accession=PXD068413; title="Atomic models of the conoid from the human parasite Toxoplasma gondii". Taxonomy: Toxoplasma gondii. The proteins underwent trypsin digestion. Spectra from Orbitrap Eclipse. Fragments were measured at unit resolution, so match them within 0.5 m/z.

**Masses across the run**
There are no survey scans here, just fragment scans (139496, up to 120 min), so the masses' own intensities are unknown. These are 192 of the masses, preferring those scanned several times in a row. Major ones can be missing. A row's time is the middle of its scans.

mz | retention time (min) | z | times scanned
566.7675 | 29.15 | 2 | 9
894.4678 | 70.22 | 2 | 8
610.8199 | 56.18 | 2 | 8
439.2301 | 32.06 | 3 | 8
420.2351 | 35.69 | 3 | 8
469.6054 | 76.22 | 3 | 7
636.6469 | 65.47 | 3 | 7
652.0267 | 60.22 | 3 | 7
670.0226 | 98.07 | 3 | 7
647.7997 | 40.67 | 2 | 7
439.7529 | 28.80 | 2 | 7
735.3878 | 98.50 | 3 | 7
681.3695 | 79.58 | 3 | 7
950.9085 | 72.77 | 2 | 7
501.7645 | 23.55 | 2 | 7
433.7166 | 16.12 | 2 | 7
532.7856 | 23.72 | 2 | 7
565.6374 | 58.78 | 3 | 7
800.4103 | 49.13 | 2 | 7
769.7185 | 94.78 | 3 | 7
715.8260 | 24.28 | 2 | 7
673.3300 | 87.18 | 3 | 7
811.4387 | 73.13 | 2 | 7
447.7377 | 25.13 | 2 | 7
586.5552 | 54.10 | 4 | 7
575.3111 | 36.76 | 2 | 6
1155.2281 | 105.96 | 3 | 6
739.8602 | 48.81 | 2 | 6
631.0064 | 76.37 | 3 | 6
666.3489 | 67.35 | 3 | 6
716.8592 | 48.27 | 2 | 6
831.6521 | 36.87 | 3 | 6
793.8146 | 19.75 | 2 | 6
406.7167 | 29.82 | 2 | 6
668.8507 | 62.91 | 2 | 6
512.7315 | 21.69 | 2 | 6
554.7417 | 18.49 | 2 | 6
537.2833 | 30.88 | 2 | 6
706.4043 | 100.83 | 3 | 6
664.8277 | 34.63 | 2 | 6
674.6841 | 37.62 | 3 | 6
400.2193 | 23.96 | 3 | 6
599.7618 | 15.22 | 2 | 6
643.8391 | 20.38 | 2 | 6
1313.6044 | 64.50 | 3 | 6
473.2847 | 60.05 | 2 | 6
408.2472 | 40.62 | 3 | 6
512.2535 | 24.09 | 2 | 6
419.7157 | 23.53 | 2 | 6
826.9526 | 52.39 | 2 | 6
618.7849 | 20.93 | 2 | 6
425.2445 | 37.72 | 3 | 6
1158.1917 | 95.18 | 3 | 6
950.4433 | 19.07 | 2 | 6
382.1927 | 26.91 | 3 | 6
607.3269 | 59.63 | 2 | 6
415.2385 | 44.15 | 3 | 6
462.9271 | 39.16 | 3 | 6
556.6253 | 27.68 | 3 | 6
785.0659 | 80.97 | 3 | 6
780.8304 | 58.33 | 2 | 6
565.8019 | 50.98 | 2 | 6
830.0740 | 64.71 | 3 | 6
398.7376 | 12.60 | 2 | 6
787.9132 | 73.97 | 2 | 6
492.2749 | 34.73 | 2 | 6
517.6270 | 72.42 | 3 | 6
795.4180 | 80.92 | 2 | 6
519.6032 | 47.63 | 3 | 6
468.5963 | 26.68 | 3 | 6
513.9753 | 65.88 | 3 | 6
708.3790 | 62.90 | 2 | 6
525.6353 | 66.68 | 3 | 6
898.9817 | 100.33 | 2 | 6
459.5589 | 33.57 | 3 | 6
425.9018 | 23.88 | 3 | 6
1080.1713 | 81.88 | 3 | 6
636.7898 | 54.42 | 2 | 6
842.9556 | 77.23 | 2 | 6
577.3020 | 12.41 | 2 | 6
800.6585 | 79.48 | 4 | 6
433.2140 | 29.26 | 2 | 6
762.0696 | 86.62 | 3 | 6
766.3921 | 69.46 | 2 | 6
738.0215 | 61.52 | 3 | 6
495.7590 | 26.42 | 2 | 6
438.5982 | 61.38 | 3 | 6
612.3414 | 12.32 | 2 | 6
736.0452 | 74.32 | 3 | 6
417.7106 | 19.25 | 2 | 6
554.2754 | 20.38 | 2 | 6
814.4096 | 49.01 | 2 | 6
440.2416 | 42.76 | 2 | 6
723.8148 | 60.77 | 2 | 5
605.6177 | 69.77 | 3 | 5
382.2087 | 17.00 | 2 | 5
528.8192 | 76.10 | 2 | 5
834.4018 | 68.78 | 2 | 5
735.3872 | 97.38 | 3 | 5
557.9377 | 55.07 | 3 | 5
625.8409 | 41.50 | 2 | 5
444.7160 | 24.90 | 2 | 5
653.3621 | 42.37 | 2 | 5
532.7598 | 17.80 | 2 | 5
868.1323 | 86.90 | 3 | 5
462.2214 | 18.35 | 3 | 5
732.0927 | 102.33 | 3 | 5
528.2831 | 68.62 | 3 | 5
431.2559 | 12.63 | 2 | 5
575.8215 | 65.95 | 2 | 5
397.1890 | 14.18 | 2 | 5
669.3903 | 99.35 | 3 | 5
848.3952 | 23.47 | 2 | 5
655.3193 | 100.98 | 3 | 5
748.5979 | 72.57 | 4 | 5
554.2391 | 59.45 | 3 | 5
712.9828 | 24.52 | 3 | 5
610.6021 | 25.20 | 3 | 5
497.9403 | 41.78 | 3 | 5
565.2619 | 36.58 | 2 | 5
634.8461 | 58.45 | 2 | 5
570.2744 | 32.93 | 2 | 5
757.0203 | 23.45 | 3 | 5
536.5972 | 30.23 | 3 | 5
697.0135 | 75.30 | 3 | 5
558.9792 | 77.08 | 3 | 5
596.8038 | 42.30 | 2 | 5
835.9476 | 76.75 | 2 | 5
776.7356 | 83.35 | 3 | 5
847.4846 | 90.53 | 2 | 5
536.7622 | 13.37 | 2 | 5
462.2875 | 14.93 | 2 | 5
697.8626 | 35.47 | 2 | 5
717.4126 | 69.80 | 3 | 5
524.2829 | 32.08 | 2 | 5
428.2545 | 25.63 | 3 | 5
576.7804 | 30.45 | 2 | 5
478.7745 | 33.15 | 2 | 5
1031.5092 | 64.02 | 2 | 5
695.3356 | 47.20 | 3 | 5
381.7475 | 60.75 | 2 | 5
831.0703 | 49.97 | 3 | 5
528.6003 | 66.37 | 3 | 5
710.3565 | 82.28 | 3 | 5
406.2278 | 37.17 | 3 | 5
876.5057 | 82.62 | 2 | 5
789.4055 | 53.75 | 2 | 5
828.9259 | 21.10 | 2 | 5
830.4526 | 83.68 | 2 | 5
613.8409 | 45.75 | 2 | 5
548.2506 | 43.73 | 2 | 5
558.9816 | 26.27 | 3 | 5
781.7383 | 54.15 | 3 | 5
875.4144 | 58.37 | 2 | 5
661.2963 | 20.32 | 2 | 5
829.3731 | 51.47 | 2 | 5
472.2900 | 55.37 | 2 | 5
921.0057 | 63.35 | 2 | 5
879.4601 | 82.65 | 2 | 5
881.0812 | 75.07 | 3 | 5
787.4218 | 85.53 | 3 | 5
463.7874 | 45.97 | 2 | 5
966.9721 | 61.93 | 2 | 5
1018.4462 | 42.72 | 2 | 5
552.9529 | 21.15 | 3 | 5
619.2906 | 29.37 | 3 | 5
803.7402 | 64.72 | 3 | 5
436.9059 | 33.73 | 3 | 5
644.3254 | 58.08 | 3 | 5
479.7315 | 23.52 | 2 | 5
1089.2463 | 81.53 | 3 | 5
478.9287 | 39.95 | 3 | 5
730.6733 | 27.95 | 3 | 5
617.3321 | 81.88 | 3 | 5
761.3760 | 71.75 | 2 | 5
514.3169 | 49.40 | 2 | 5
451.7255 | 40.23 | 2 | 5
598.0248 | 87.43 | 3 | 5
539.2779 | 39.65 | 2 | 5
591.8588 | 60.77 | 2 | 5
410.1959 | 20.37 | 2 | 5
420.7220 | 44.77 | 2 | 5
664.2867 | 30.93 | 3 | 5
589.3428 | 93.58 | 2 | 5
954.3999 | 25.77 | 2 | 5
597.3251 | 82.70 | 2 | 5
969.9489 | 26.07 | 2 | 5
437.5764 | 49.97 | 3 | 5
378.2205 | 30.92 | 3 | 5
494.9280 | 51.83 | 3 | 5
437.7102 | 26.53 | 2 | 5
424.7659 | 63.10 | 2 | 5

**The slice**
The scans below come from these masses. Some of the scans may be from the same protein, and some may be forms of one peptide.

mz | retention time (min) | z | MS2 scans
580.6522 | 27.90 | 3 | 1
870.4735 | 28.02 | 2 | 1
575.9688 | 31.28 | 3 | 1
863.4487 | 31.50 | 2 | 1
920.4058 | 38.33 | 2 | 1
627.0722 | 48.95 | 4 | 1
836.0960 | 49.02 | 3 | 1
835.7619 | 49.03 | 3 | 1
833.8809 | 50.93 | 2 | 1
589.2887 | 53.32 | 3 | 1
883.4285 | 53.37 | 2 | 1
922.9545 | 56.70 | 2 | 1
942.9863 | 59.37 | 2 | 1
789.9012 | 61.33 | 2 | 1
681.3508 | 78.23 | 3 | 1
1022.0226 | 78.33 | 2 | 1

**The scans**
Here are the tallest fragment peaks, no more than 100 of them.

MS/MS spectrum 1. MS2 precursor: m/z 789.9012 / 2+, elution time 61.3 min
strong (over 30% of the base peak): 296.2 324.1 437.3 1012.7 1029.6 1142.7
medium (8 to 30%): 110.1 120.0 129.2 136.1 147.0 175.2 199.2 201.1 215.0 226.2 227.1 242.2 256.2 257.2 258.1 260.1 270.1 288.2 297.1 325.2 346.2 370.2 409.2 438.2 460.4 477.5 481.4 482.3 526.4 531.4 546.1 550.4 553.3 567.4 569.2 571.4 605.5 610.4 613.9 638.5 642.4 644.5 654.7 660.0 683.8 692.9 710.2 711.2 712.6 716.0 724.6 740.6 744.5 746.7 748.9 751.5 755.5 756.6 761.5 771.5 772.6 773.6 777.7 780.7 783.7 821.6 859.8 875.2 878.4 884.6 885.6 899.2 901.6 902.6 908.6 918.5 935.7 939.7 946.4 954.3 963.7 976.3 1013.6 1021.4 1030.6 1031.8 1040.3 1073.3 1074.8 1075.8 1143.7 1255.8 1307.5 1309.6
Candidates:
- C[+57.0215]YLLQQELANAQK (confidence 99%)
Peak annotations:
346.2: y3
460.4: y4
531.4: y5
644.5: y6
773.6: y7
901.6: y8
1029.6: y9
1142.7: y10
1255.8: y11
324.1: b2
437.3: b3
550.4: b4
129.2: y1-H2O
257.2: y2-H2O
755.5: y7-H2O
884.6: y8-NH3
1012.7: y9-NH3
918.5: b7-NH3
296.2: a2
409.2: a3
136.1: imm(Y)
438.2: b3 isotope
885.6: y8-NH3 isotope
902.6: y8 isotope
1013.6: y9-NH3 isotope
1143.7: y10 isotope

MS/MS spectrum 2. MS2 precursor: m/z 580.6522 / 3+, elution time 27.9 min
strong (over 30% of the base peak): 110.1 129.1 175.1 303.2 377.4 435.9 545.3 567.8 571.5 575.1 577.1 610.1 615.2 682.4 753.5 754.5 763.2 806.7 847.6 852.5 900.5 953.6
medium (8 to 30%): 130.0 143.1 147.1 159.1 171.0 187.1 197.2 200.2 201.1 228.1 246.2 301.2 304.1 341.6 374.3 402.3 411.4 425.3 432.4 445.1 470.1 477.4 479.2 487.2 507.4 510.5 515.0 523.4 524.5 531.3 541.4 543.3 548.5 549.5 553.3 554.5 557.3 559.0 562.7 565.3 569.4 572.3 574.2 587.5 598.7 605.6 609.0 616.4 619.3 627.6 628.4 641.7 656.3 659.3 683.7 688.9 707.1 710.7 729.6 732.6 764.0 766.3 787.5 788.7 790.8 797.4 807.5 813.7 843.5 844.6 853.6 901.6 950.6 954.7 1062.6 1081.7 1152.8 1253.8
Candidates:
- KSSALTAQTVAHLEQR (confidence 99%)
Peak annotations:
175.1: y1
545.3: y4
682.4: y5
753.5: y6
377.4: y6^2+
852.5: y7
953.6: y8
477.4: y8^2+
1081.7: y9
541.4: y9^2+
577.1: y10^2+
627.6: y11^2+
763.2: y14^2+
806.7: y15^2+
374.3: b4
659.3: b7
787.5: b8
445.1: b9^2+
435.9: b9-H2O^2+
303.2: b3 or y2
575.1: precursor-H2O^3+
110.1: imm(H)
754.5: y6 isotope
853.6: y7 isotope

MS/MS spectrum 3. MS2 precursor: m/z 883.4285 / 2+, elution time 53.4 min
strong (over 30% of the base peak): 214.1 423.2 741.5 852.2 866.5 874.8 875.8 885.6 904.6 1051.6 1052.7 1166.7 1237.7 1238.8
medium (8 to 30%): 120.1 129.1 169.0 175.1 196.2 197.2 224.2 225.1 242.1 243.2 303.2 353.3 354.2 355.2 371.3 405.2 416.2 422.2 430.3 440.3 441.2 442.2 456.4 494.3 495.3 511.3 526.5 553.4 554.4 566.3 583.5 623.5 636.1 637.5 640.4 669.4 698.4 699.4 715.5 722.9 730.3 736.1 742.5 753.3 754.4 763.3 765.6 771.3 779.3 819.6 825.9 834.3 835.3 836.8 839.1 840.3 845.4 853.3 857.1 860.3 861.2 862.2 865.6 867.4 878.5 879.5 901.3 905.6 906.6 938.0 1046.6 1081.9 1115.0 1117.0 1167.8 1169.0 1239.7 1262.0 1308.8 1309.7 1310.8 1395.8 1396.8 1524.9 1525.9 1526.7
Candidates:
- QLESAADFYTSHIQR (confidence 99%)
Peak annotations:
175.1: y1
303.2: y2
416.2: y3
553.4: y4
640.4: y5
741.5: y6
904.6: y7
1051.6: y8
526.5: y8^2+
1166.7: y9
1237.7: y10
1308.8: y11
1395.8: y12
1524.9: y13
819.6: y14^2+
242.1: b2
371.3: b3
715.5: b7
224.2: b2-H2O
225.1: b2-NH3
353.3: b3-H2O
354.2: b3-NH3
440.3: b4-H2O
511.3: b5-H2O
214.1: a2
430.3: a4
698.4: y12^2+ or b7-NH3
874.8: precursor-H2O^2+
120.1: imm(F)
554.4: y4 isotope
742.5: y6 isotope
905.6: y7 isotope
1052.7: y8 isotope
1167.8: y9 isotope
1238.8: y10 isotope
1396.8: y12 isotope
1525.9: y13 isotope

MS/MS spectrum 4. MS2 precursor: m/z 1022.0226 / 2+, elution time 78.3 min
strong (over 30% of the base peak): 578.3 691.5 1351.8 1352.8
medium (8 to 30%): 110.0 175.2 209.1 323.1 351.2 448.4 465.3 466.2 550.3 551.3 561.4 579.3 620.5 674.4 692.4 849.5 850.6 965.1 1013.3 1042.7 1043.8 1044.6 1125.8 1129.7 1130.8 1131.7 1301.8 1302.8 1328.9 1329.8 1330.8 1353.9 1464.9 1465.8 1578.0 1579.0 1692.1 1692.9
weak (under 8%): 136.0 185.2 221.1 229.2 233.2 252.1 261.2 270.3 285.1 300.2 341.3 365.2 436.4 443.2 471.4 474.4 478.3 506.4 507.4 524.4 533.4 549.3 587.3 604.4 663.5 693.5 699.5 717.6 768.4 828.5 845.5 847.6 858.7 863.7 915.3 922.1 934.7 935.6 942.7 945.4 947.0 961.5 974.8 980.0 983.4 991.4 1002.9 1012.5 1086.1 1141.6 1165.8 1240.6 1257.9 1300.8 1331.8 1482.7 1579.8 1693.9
Candidates:
- AAAHNLLPEFEPVETFTR at M+1 (confidence 99%)
Peak annotations:
175.2: y1
524.4: y4
849.5: y7
1125.8: y9
1351.8: y11
1464.9: y12
1578.0: y13
1692.1: y14
351.2: b4
465.3: b5
578.3: b6
691.5: b7
506.4: y4-H2O
507.4: y4-NH3
961.5: y8-NH3
448.4: b5-NH3
561.4: b6-NH3
674.4: b7-NH3
550.3: a6
663.5: a7
110.0: imm(H)
579.3: b6 isotope
692.4: b7 isotope
850.6: y7 isotope
1352.8: y11 isotope
1465.8: y12 isotope
1579.0: y13 isotope
1692.9: y14 isotope

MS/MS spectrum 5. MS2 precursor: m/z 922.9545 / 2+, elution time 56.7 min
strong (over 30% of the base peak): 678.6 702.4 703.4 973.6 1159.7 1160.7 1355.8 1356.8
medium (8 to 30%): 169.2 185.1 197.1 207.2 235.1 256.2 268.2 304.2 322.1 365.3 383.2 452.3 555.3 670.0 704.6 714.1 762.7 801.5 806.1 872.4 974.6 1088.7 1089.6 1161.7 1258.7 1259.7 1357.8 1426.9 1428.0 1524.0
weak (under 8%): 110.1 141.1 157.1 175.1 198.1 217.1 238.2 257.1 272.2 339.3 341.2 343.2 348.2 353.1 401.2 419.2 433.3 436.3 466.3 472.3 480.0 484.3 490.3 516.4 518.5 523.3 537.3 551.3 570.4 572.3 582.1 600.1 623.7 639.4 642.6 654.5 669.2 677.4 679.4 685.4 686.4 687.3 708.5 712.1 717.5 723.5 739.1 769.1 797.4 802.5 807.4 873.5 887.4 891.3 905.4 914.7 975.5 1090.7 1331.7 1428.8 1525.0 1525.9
Candidates:
- SFSPAPVADTAVPTAEER (confidence 99%)
Peak annotations:
175.1: y1
433.3: y3
702.4: y6
801.5: y7
973.6: y9
1088.7: y10
1159.7: y11
1258.7: y12
1355.8: y13
678.6: y13^2+
1426.9: y14
714.1: y14^2+
1524.0: y15
762.7: y15^2+
806.1: y16^2+
235.1: b2
322.1: b3
419.2: b4
490.3: b5
686.4: b7
157.1: y1-H2O
685.4: y6-NH3
217.1: b2-H2O
401.2: b4-H2O
472.3: b5-H2O
207.2: a2
304.2: y2 or b3-H2O
872.4: y8 or b9
703.4: y6 isotope
802.5: y7 isotope
974.6: y9 isotope
1089.6: y10 isotope
1160.7: y11 isotope
1356.8: y13 isotope
1428.0: y14 isotope
1525.0: y15 isotope

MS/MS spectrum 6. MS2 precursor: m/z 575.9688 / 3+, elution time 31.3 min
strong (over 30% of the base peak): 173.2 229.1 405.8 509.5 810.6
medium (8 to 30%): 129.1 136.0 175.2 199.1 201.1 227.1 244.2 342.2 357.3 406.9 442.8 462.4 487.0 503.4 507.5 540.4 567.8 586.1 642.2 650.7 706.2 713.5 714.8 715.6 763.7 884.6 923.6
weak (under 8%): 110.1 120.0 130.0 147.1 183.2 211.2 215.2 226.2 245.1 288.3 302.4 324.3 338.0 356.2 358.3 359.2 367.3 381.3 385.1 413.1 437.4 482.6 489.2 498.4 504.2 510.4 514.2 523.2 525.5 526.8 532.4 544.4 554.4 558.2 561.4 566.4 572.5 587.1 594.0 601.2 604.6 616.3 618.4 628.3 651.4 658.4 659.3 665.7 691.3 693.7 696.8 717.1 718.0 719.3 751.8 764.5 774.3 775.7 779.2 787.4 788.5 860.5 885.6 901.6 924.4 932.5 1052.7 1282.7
Candidates:
- SIPEEGTKPEAEITPK (confidence 99%)
Peak annotations:
147.1: y1
244.2: y2
658.4: y6
787.4: y7
884.6: y8
442.8: y8^2+
586.1: y11^2+
650.7: y12^2+
714.8: y13^2+
763.7: y14^2+
509.5: y14^3+
201.1: b2
691.3: b13^2+
129.1: y1-H2O
227.1: y2-NH3
183.2: b2-H2O
173.2: a2
885.6: y8 isotope

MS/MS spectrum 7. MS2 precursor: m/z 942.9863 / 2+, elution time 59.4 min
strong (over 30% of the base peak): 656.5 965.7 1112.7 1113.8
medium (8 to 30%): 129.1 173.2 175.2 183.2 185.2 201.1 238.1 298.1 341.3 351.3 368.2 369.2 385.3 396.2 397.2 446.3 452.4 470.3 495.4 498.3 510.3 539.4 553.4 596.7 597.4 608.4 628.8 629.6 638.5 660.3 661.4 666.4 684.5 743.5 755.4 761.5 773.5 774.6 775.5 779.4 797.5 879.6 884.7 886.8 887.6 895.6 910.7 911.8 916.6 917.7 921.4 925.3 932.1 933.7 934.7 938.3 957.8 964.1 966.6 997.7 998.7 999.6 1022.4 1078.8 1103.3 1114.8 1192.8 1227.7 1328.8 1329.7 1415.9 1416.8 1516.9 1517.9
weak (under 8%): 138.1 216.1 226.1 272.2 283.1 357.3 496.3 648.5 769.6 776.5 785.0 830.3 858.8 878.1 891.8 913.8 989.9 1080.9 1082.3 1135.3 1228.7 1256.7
Candidates:
- LPSATSTDPQLLSQAAER (confidence 99%)
Peak annotations:
175.2: y1
446.3: y4
661.4: y6
774.6: y7
887.6: y8
1112.7: y10
1227.7: y11
1328.8: y12
1415.9: y13
1516.9: y14
886.8: y17^2+
298.1: b3
369.2: b4
470.3: b5
773.5: b8
357.3: y3-H2O
997.7: y9-H2O
351.3: b4-H2O
452.4: b5-H2O
539.4: b6-H2O
755.4: b8-H2O
183.2: a2
341.3: a4
775.5: y7 isotope
998.7: y9-H2O isotope
1113.8: y10 isotope
1228.7: y11 isotope
1329.7: y12 isotope
1416.8: y13 isotope
1517.9: y14 isotope

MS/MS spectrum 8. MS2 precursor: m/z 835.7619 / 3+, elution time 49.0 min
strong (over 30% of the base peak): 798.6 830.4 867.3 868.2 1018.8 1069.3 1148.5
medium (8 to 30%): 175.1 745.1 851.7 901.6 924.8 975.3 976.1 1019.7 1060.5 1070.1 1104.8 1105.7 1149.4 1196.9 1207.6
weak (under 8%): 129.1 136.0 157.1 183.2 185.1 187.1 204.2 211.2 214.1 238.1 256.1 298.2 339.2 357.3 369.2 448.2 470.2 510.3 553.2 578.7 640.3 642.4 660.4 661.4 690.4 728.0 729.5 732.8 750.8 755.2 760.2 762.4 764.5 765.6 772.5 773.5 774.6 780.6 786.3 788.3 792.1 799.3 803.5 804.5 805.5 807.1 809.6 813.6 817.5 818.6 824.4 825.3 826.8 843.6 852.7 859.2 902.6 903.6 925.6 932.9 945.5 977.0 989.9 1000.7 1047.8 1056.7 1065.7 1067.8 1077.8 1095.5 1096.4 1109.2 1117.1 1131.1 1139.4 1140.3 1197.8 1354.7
Relative to scan 7, the neutral mass is about 620.31 Da heavier. Recurring here: scan 7's b3, b4, b5, b8 and y1. Shifted by that mass, divided by the ion's charge: that scan's y17^2+ to 1196.9 (y22^2+ here).
Candidates:
- LPSATSTDPQLLSQAAEREPTHR (confidence 99%)
Peak annotations:
175.1: y1
510.3: y4
818.6: y14^2+
867.3: y15^2+
924.8: y16^2+
975.3: y17^2+
1018.8: y18^2+
1069.3: y19^2+
1104.8: y20^2+
1148.5: y21^2+
1196.9: y22^2+
211.2: b2
298.2: b3
369.2: b4
470.2: b5
773.5: b8
640.3: b7-H2O
1207.6: b12-NH3
183.2: a2
774.6: b8 isotope

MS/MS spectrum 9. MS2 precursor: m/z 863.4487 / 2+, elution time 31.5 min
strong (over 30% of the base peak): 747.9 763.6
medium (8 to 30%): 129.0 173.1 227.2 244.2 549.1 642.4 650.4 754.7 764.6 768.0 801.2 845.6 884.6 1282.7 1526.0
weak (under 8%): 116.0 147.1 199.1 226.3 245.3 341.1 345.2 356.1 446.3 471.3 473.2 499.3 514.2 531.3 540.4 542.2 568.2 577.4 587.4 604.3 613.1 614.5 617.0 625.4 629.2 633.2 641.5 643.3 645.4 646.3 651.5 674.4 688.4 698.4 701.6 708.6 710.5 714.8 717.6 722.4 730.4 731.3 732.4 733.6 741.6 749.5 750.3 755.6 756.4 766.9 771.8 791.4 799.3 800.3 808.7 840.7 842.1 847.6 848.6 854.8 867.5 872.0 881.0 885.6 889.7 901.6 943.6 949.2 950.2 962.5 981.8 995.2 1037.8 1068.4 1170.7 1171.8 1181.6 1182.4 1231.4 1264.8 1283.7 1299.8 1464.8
Same neutral mass as scan 6, at another charge and at about the same time. The peaks in common include scan 6's y1, y2, y8, y12^2+ and y14^2+.
Candidates:
- SIPEEGTKPEAEITPK (confidence 99%)
Peak annotations:
147.1: y1
244.2: y2
345.2: y3
587.4: y5
884.6: y8
1170.7: y11
1299.8: y12
650.4: y12^2+
1526.0: y14
763.6: y14^2+
129.0: y1-H2O
226.3: y2-H2O
227.2: y2-NH3
867.5: y8-NH3
1282.7: y12-NH3
754.7: y14-H2O^2+
1464.8: b14-H2O
173.1: a2
885.6: y8 isotope
1171.8: y11 isotope
1283.7: y12-NH3 isotope

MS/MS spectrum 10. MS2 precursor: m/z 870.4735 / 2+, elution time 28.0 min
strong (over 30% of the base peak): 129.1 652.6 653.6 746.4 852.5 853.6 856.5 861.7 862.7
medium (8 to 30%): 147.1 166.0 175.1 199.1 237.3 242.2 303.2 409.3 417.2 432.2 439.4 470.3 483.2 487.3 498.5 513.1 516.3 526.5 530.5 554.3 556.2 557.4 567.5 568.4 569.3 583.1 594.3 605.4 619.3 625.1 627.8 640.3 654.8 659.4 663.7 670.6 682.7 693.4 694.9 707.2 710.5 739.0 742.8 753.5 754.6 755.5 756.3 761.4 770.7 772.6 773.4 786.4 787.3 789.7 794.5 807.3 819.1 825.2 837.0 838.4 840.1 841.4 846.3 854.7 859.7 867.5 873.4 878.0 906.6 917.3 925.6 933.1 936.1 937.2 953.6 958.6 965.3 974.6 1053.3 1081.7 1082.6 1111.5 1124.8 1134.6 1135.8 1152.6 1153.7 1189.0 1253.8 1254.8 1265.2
Same neutral mass as scan 2, at another charge and at about the same time. The peaks in common include that scan's b7, y1, y6, y7, y8 and y9.
Candidates:
- KSSALTAQTVAHLEQR (confidence 99%)
Peak annotations:
175.1: y1
432.2: y3
753.5: y6
852.5: y7
953.6: y8
1081.7: y9
1152.6: y10
1253.8: y11
487.3: b5
659.4: b7
199.1: b2-NH3
470.3: b5-NH3
303.2: b3 or y2
861.7: precursor-H2O^2+
1082.6: y9 isotope
1153.7: y10 isotope
1254.8: y11 isotope

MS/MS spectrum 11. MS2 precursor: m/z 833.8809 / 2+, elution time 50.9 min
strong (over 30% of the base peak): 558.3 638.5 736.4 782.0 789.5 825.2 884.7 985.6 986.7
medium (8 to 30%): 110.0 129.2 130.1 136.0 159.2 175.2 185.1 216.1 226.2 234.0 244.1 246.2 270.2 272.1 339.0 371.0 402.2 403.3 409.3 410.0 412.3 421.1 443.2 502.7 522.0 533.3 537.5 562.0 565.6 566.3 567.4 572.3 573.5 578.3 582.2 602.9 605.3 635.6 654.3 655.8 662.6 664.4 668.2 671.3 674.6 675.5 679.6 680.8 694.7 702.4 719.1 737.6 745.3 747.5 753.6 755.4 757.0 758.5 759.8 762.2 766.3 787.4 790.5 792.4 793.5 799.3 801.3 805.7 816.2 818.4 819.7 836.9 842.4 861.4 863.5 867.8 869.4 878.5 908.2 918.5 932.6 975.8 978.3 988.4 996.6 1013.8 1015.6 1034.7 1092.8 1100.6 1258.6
Candidates:
- NFM[+15.9949]GTDPVSGSPQWK (confidence 90%)
Peak annotations:
558.3: y4
702.4: y6
789.5: y7
985.6: y9
1100.6: y10
1258.6: y12
409.3: b3
878.5: b8
129.2: y1-H2O
244.1: b2-H2O
654.3: a6
825.2: precursor-H2O^2+
159.2: imm(W)
790.5: y7 isotope
986.7: y9 isotope

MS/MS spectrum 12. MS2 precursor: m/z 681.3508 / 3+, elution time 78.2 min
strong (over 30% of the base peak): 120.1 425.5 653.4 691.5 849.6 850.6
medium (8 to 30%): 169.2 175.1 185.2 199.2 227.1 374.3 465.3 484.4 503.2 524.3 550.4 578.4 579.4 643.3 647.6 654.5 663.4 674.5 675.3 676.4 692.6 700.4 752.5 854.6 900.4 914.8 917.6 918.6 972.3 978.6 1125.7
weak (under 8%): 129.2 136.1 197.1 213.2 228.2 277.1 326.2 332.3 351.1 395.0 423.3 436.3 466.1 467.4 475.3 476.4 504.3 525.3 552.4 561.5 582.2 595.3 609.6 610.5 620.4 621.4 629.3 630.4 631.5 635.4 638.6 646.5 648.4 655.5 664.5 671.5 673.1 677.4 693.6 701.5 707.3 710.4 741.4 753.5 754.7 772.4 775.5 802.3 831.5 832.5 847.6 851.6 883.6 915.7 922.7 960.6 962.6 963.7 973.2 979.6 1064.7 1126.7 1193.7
Candidates:
- AAAHNLLPEFEPVETFTR (confidence 99%)
Peak annotations:
175.1: y1
423.3: y3
524.3: y4
653.4: y5
752.5: y6
849.6: y7
425.5: y7^2+
978.6: y8
1125.7: y9
676.4: y11^2+
465.3: b5
578.4: b6
691.5: b7
917.6: b9
1064.7: b10
1193.7: b11
635.4: y5-H2O
831.5: y7-H2O
960.6: y8-H2O
674.5: b7-NH3
550.4: a6
120.1: imm(F)
525.3: y4 isotope
579.4: b6 isotope
654.5: y5 isotope
692.6: b7 isotope
753.5: y6 isotope
850.6: y7 isotope
918.6: b9 isotope
979.6: y8 isotope
1126.7: y9 isotope

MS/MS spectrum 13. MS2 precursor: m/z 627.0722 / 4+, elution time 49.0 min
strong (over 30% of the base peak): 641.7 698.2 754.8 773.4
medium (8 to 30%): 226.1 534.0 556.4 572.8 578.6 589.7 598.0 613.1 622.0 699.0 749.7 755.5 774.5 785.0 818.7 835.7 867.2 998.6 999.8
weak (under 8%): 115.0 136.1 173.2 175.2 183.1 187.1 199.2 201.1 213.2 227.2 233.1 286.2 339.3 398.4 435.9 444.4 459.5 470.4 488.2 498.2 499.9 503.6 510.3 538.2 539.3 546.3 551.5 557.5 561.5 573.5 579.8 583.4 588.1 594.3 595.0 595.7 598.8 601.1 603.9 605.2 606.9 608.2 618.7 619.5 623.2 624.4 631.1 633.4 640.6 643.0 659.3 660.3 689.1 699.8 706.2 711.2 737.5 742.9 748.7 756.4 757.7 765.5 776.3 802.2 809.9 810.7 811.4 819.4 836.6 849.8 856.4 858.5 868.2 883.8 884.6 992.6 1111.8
The same neutral mass as scan 8, in a different charge state and at about the same time. The peaks in common include scan 8's b5, b8, y1, y4, y14^2+ and y15^2+.
Candidates:
- LPSATSTDPQLLSQAAEREPTHR (confidence 98%)
Peak annotations:
175.2: y1
510.3: y4
534.0: y9^2+
598.0: y10^2+
641.7: y11^2+
698.2: y12^2+
754.8: y13^2+
818.7: y14^2+
867.2: y15^2+
578.6: y15^3+
470.4: b5
773.4: b8
556.4: b11^2+
613.1: b12^2+
998.6: b19^2+ or b10
774.5: b8 isotope

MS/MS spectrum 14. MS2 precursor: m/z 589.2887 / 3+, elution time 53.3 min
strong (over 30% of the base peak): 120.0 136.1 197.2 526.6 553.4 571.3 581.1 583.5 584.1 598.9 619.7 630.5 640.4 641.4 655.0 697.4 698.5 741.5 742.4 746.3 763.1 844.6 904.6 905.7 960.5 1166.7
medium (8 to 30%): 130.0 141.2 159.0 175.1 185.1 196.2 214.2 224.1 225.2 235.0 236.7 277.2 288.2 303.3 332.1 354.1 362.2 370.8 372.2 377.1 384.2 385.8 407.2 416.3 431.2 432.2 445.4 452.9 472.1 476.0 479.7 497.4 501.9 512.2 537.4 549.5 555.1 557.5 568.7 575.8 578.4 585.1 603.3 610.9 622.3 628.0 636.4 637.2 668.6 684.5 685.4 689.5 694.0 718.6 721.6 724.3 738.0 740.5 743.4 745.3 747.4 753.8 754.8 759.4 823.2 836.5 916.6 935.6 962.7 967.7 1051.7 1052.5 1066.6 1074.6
The same neutral mass as scan 3, at another charge and at about the same time. The peaks in common include scan 3's y3, y4, y5, y6, y7, y8, y8^2+ and y9.
Candidates:
- QLESAADFYTSHIQR (confidence 99%)
Peak annotations:
175.1: y1
303.3: y2
416.3: y3
553.4: y4
640.4: y5
741.5: y6
904.6: y7
452.9: y7^2+
1051.7: y8
526.6: y8^2+
1166.7: y9
584.1: y9^2+
619.7: y10^2+
655.0: y11^2+
763.1: y13^2+
225.2: b2-NH3
583.5: precursor-H2O^3+
120.0: imm(F)
136.1: imm(Y)
742.4: y6 isotope
905.7: y7 isotope
1052.5: y8 isotope

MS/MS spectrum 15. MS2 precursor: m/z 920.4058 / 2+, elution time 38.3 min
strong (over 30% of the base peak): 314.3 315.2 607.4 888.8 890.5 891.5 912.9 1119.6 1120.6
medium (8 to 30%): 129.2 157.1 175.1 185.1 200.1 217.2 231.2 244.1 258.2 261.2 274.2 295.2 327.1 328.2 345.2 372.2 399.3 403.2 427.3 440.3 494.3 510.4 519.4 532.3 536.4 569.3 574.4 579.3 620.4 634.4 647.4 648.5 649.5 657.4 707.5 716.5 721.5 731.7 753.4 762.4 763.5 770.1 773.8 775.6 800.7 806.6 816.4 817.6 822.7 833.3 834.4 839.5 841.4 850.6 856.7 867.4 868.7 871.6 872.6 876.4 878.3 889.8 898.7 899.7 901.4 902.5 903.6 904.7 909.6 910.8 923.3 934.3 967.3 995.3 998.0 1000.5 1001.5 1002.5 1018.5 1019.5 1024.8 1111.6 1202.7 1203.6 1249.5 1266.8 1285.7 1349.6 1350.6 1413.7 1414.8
Candidates:
- LAELM[+15.9949]M[+15.9949]TQGADDEEVR (confidence 99%)
Peak annotations:
175.1: y1
274.2: y2
403.2: y3
532.3: y4
647.4: y5
762.4: y6
833.3: y7
890.5: y8
1018.5: y9
1119.6: y10
1266.8: y11
1413.7: y12
707.5: y12^2+
185.1: b2
314.3: b3
427.3: b4
574.4: b5
721.5: b6
816.4: y7-NH3
399.3: a4
157.1: a2 or y1-H2O
648.5: y5 isotope
763.5: y6 isotope
834.4: y7 isotope
891.5: y8 isotope
1019.5: y9 isotope
1120.6: y10 isotope
1414.8: y12 isotope

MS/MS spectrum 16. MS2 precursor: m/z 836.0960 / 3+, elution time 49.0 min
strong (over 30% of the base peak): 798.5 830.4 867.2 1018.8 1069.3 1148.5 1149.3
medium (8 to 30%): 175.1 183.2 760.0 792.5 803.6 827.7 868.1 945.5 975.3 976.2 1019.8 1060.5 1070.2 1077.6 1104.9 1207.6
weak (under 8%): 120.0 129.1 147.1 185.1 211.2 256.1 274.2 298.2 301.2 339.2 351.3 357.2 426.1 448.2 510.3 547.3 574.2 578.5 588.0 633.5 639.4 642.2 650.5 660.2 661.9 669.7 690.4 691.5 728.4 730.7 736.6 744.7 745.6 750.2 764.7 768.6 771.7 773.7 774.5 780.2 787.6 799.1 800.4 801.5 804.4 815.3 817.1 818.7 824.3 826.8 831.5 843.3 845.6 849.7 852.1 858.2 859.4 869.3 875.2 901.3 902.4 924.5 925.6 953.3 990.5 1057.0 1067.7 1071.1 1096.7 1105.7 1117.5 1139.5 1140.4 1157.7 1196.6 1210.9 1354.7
Candidates:
- LPSATSTDPQLLSQAAEREPTHR at M+1 (confidence 98%)
Peak annotations:
175.1: y1
510.3: y4
639.4: y5
867.2: y15^2+
975.3: y17^2+
1018.8: y18^2+
1069.3: y19^2+
1104.9: y20^2+
1148.5: y21^2+
798.5: y22^3+
211.2: b2
298.2: b3
760.0: y21-H2O^3+
1207.6: b12-NH3
183.2: a2
1060.5: y19-NH3^2+ or y19-H2O^2+

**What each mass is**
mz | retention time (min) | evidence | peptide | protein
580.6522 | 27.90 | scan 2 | KSSALTAQTVAHLEQR | Uncharacterized protein (S8GJE3)
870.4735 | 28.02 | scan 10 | KSSALTAQTVAHLEQR | Uncharacterized protein (S8GJE3)
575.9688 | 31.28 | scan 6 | SIPEEGTKPEAEITPK | Uncharacterized protein (S8GJE3)
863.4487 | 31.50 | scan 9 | SIPEEGTKPEAEITPK | Uncharacterized protein (S8GJE3)
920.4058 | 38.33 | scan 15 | LAELM[+15.9949]M[+15.9949]TQGADDEEVR | Uncharacterized protein (S8GJE3)
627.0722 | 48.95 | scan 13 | LPSATSTDPQLLSQAAEREPTHR | Uncharacterized protein (S8GJE3)
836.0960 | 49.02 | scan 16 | LPSATSTDPQLLSQAAEREPTHR at M+1 | Uncharacterized protein (S8GJE3)
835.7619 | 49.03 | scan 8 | LPSATSTDPQLLSQAAEREPTHR | Uncharacterized protein (S8GJE3)
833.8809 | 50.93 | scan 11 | NFM[+15.9949]GTDPVSGSPQWK | Uncharacterized protein (S8GJE3)
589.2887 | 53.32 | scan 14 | QLESAADFYTSHIQR | Uncharacterized protein (S8GJE3)
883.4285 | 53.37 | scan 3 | QLESAADFYTSHIQR | Uncharacterized protein (S8GJE3)
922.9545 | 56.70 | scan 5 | SFSPAPVADTAVPTAEER | Uncharacterized protein (S8GJE3)
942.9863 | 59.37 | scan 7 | LPSATSTDPQLLSQAAER | Uncharacterized protein (S8GJE3)
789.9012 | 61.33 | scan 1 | C[+57.0215]YLLQQELANAQK | Uncharacterized protein (S8GJE3)
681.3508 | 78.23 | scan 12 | AAAHNLLPEFEPVETFTR | Uncharacterized protein (S8GJE3)
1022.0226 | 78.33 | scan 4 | AAAHNLLPEFEPVETFTR at M+1 | Uncharacterized protein (S8GJE3)

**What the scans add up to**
- Scans 1, 2, 3, 4, 5, 6, 7, 8, 9, 10, 11, 12, 13, 14, 15 and 16: 10 peptides of Uncharacterized protein (TGME49_221390, S8GJE3). These scans cover residues 302-337, 357-371, 397-412, 448-460, 493-531, 682-697 and 837-851 of its 875 residues.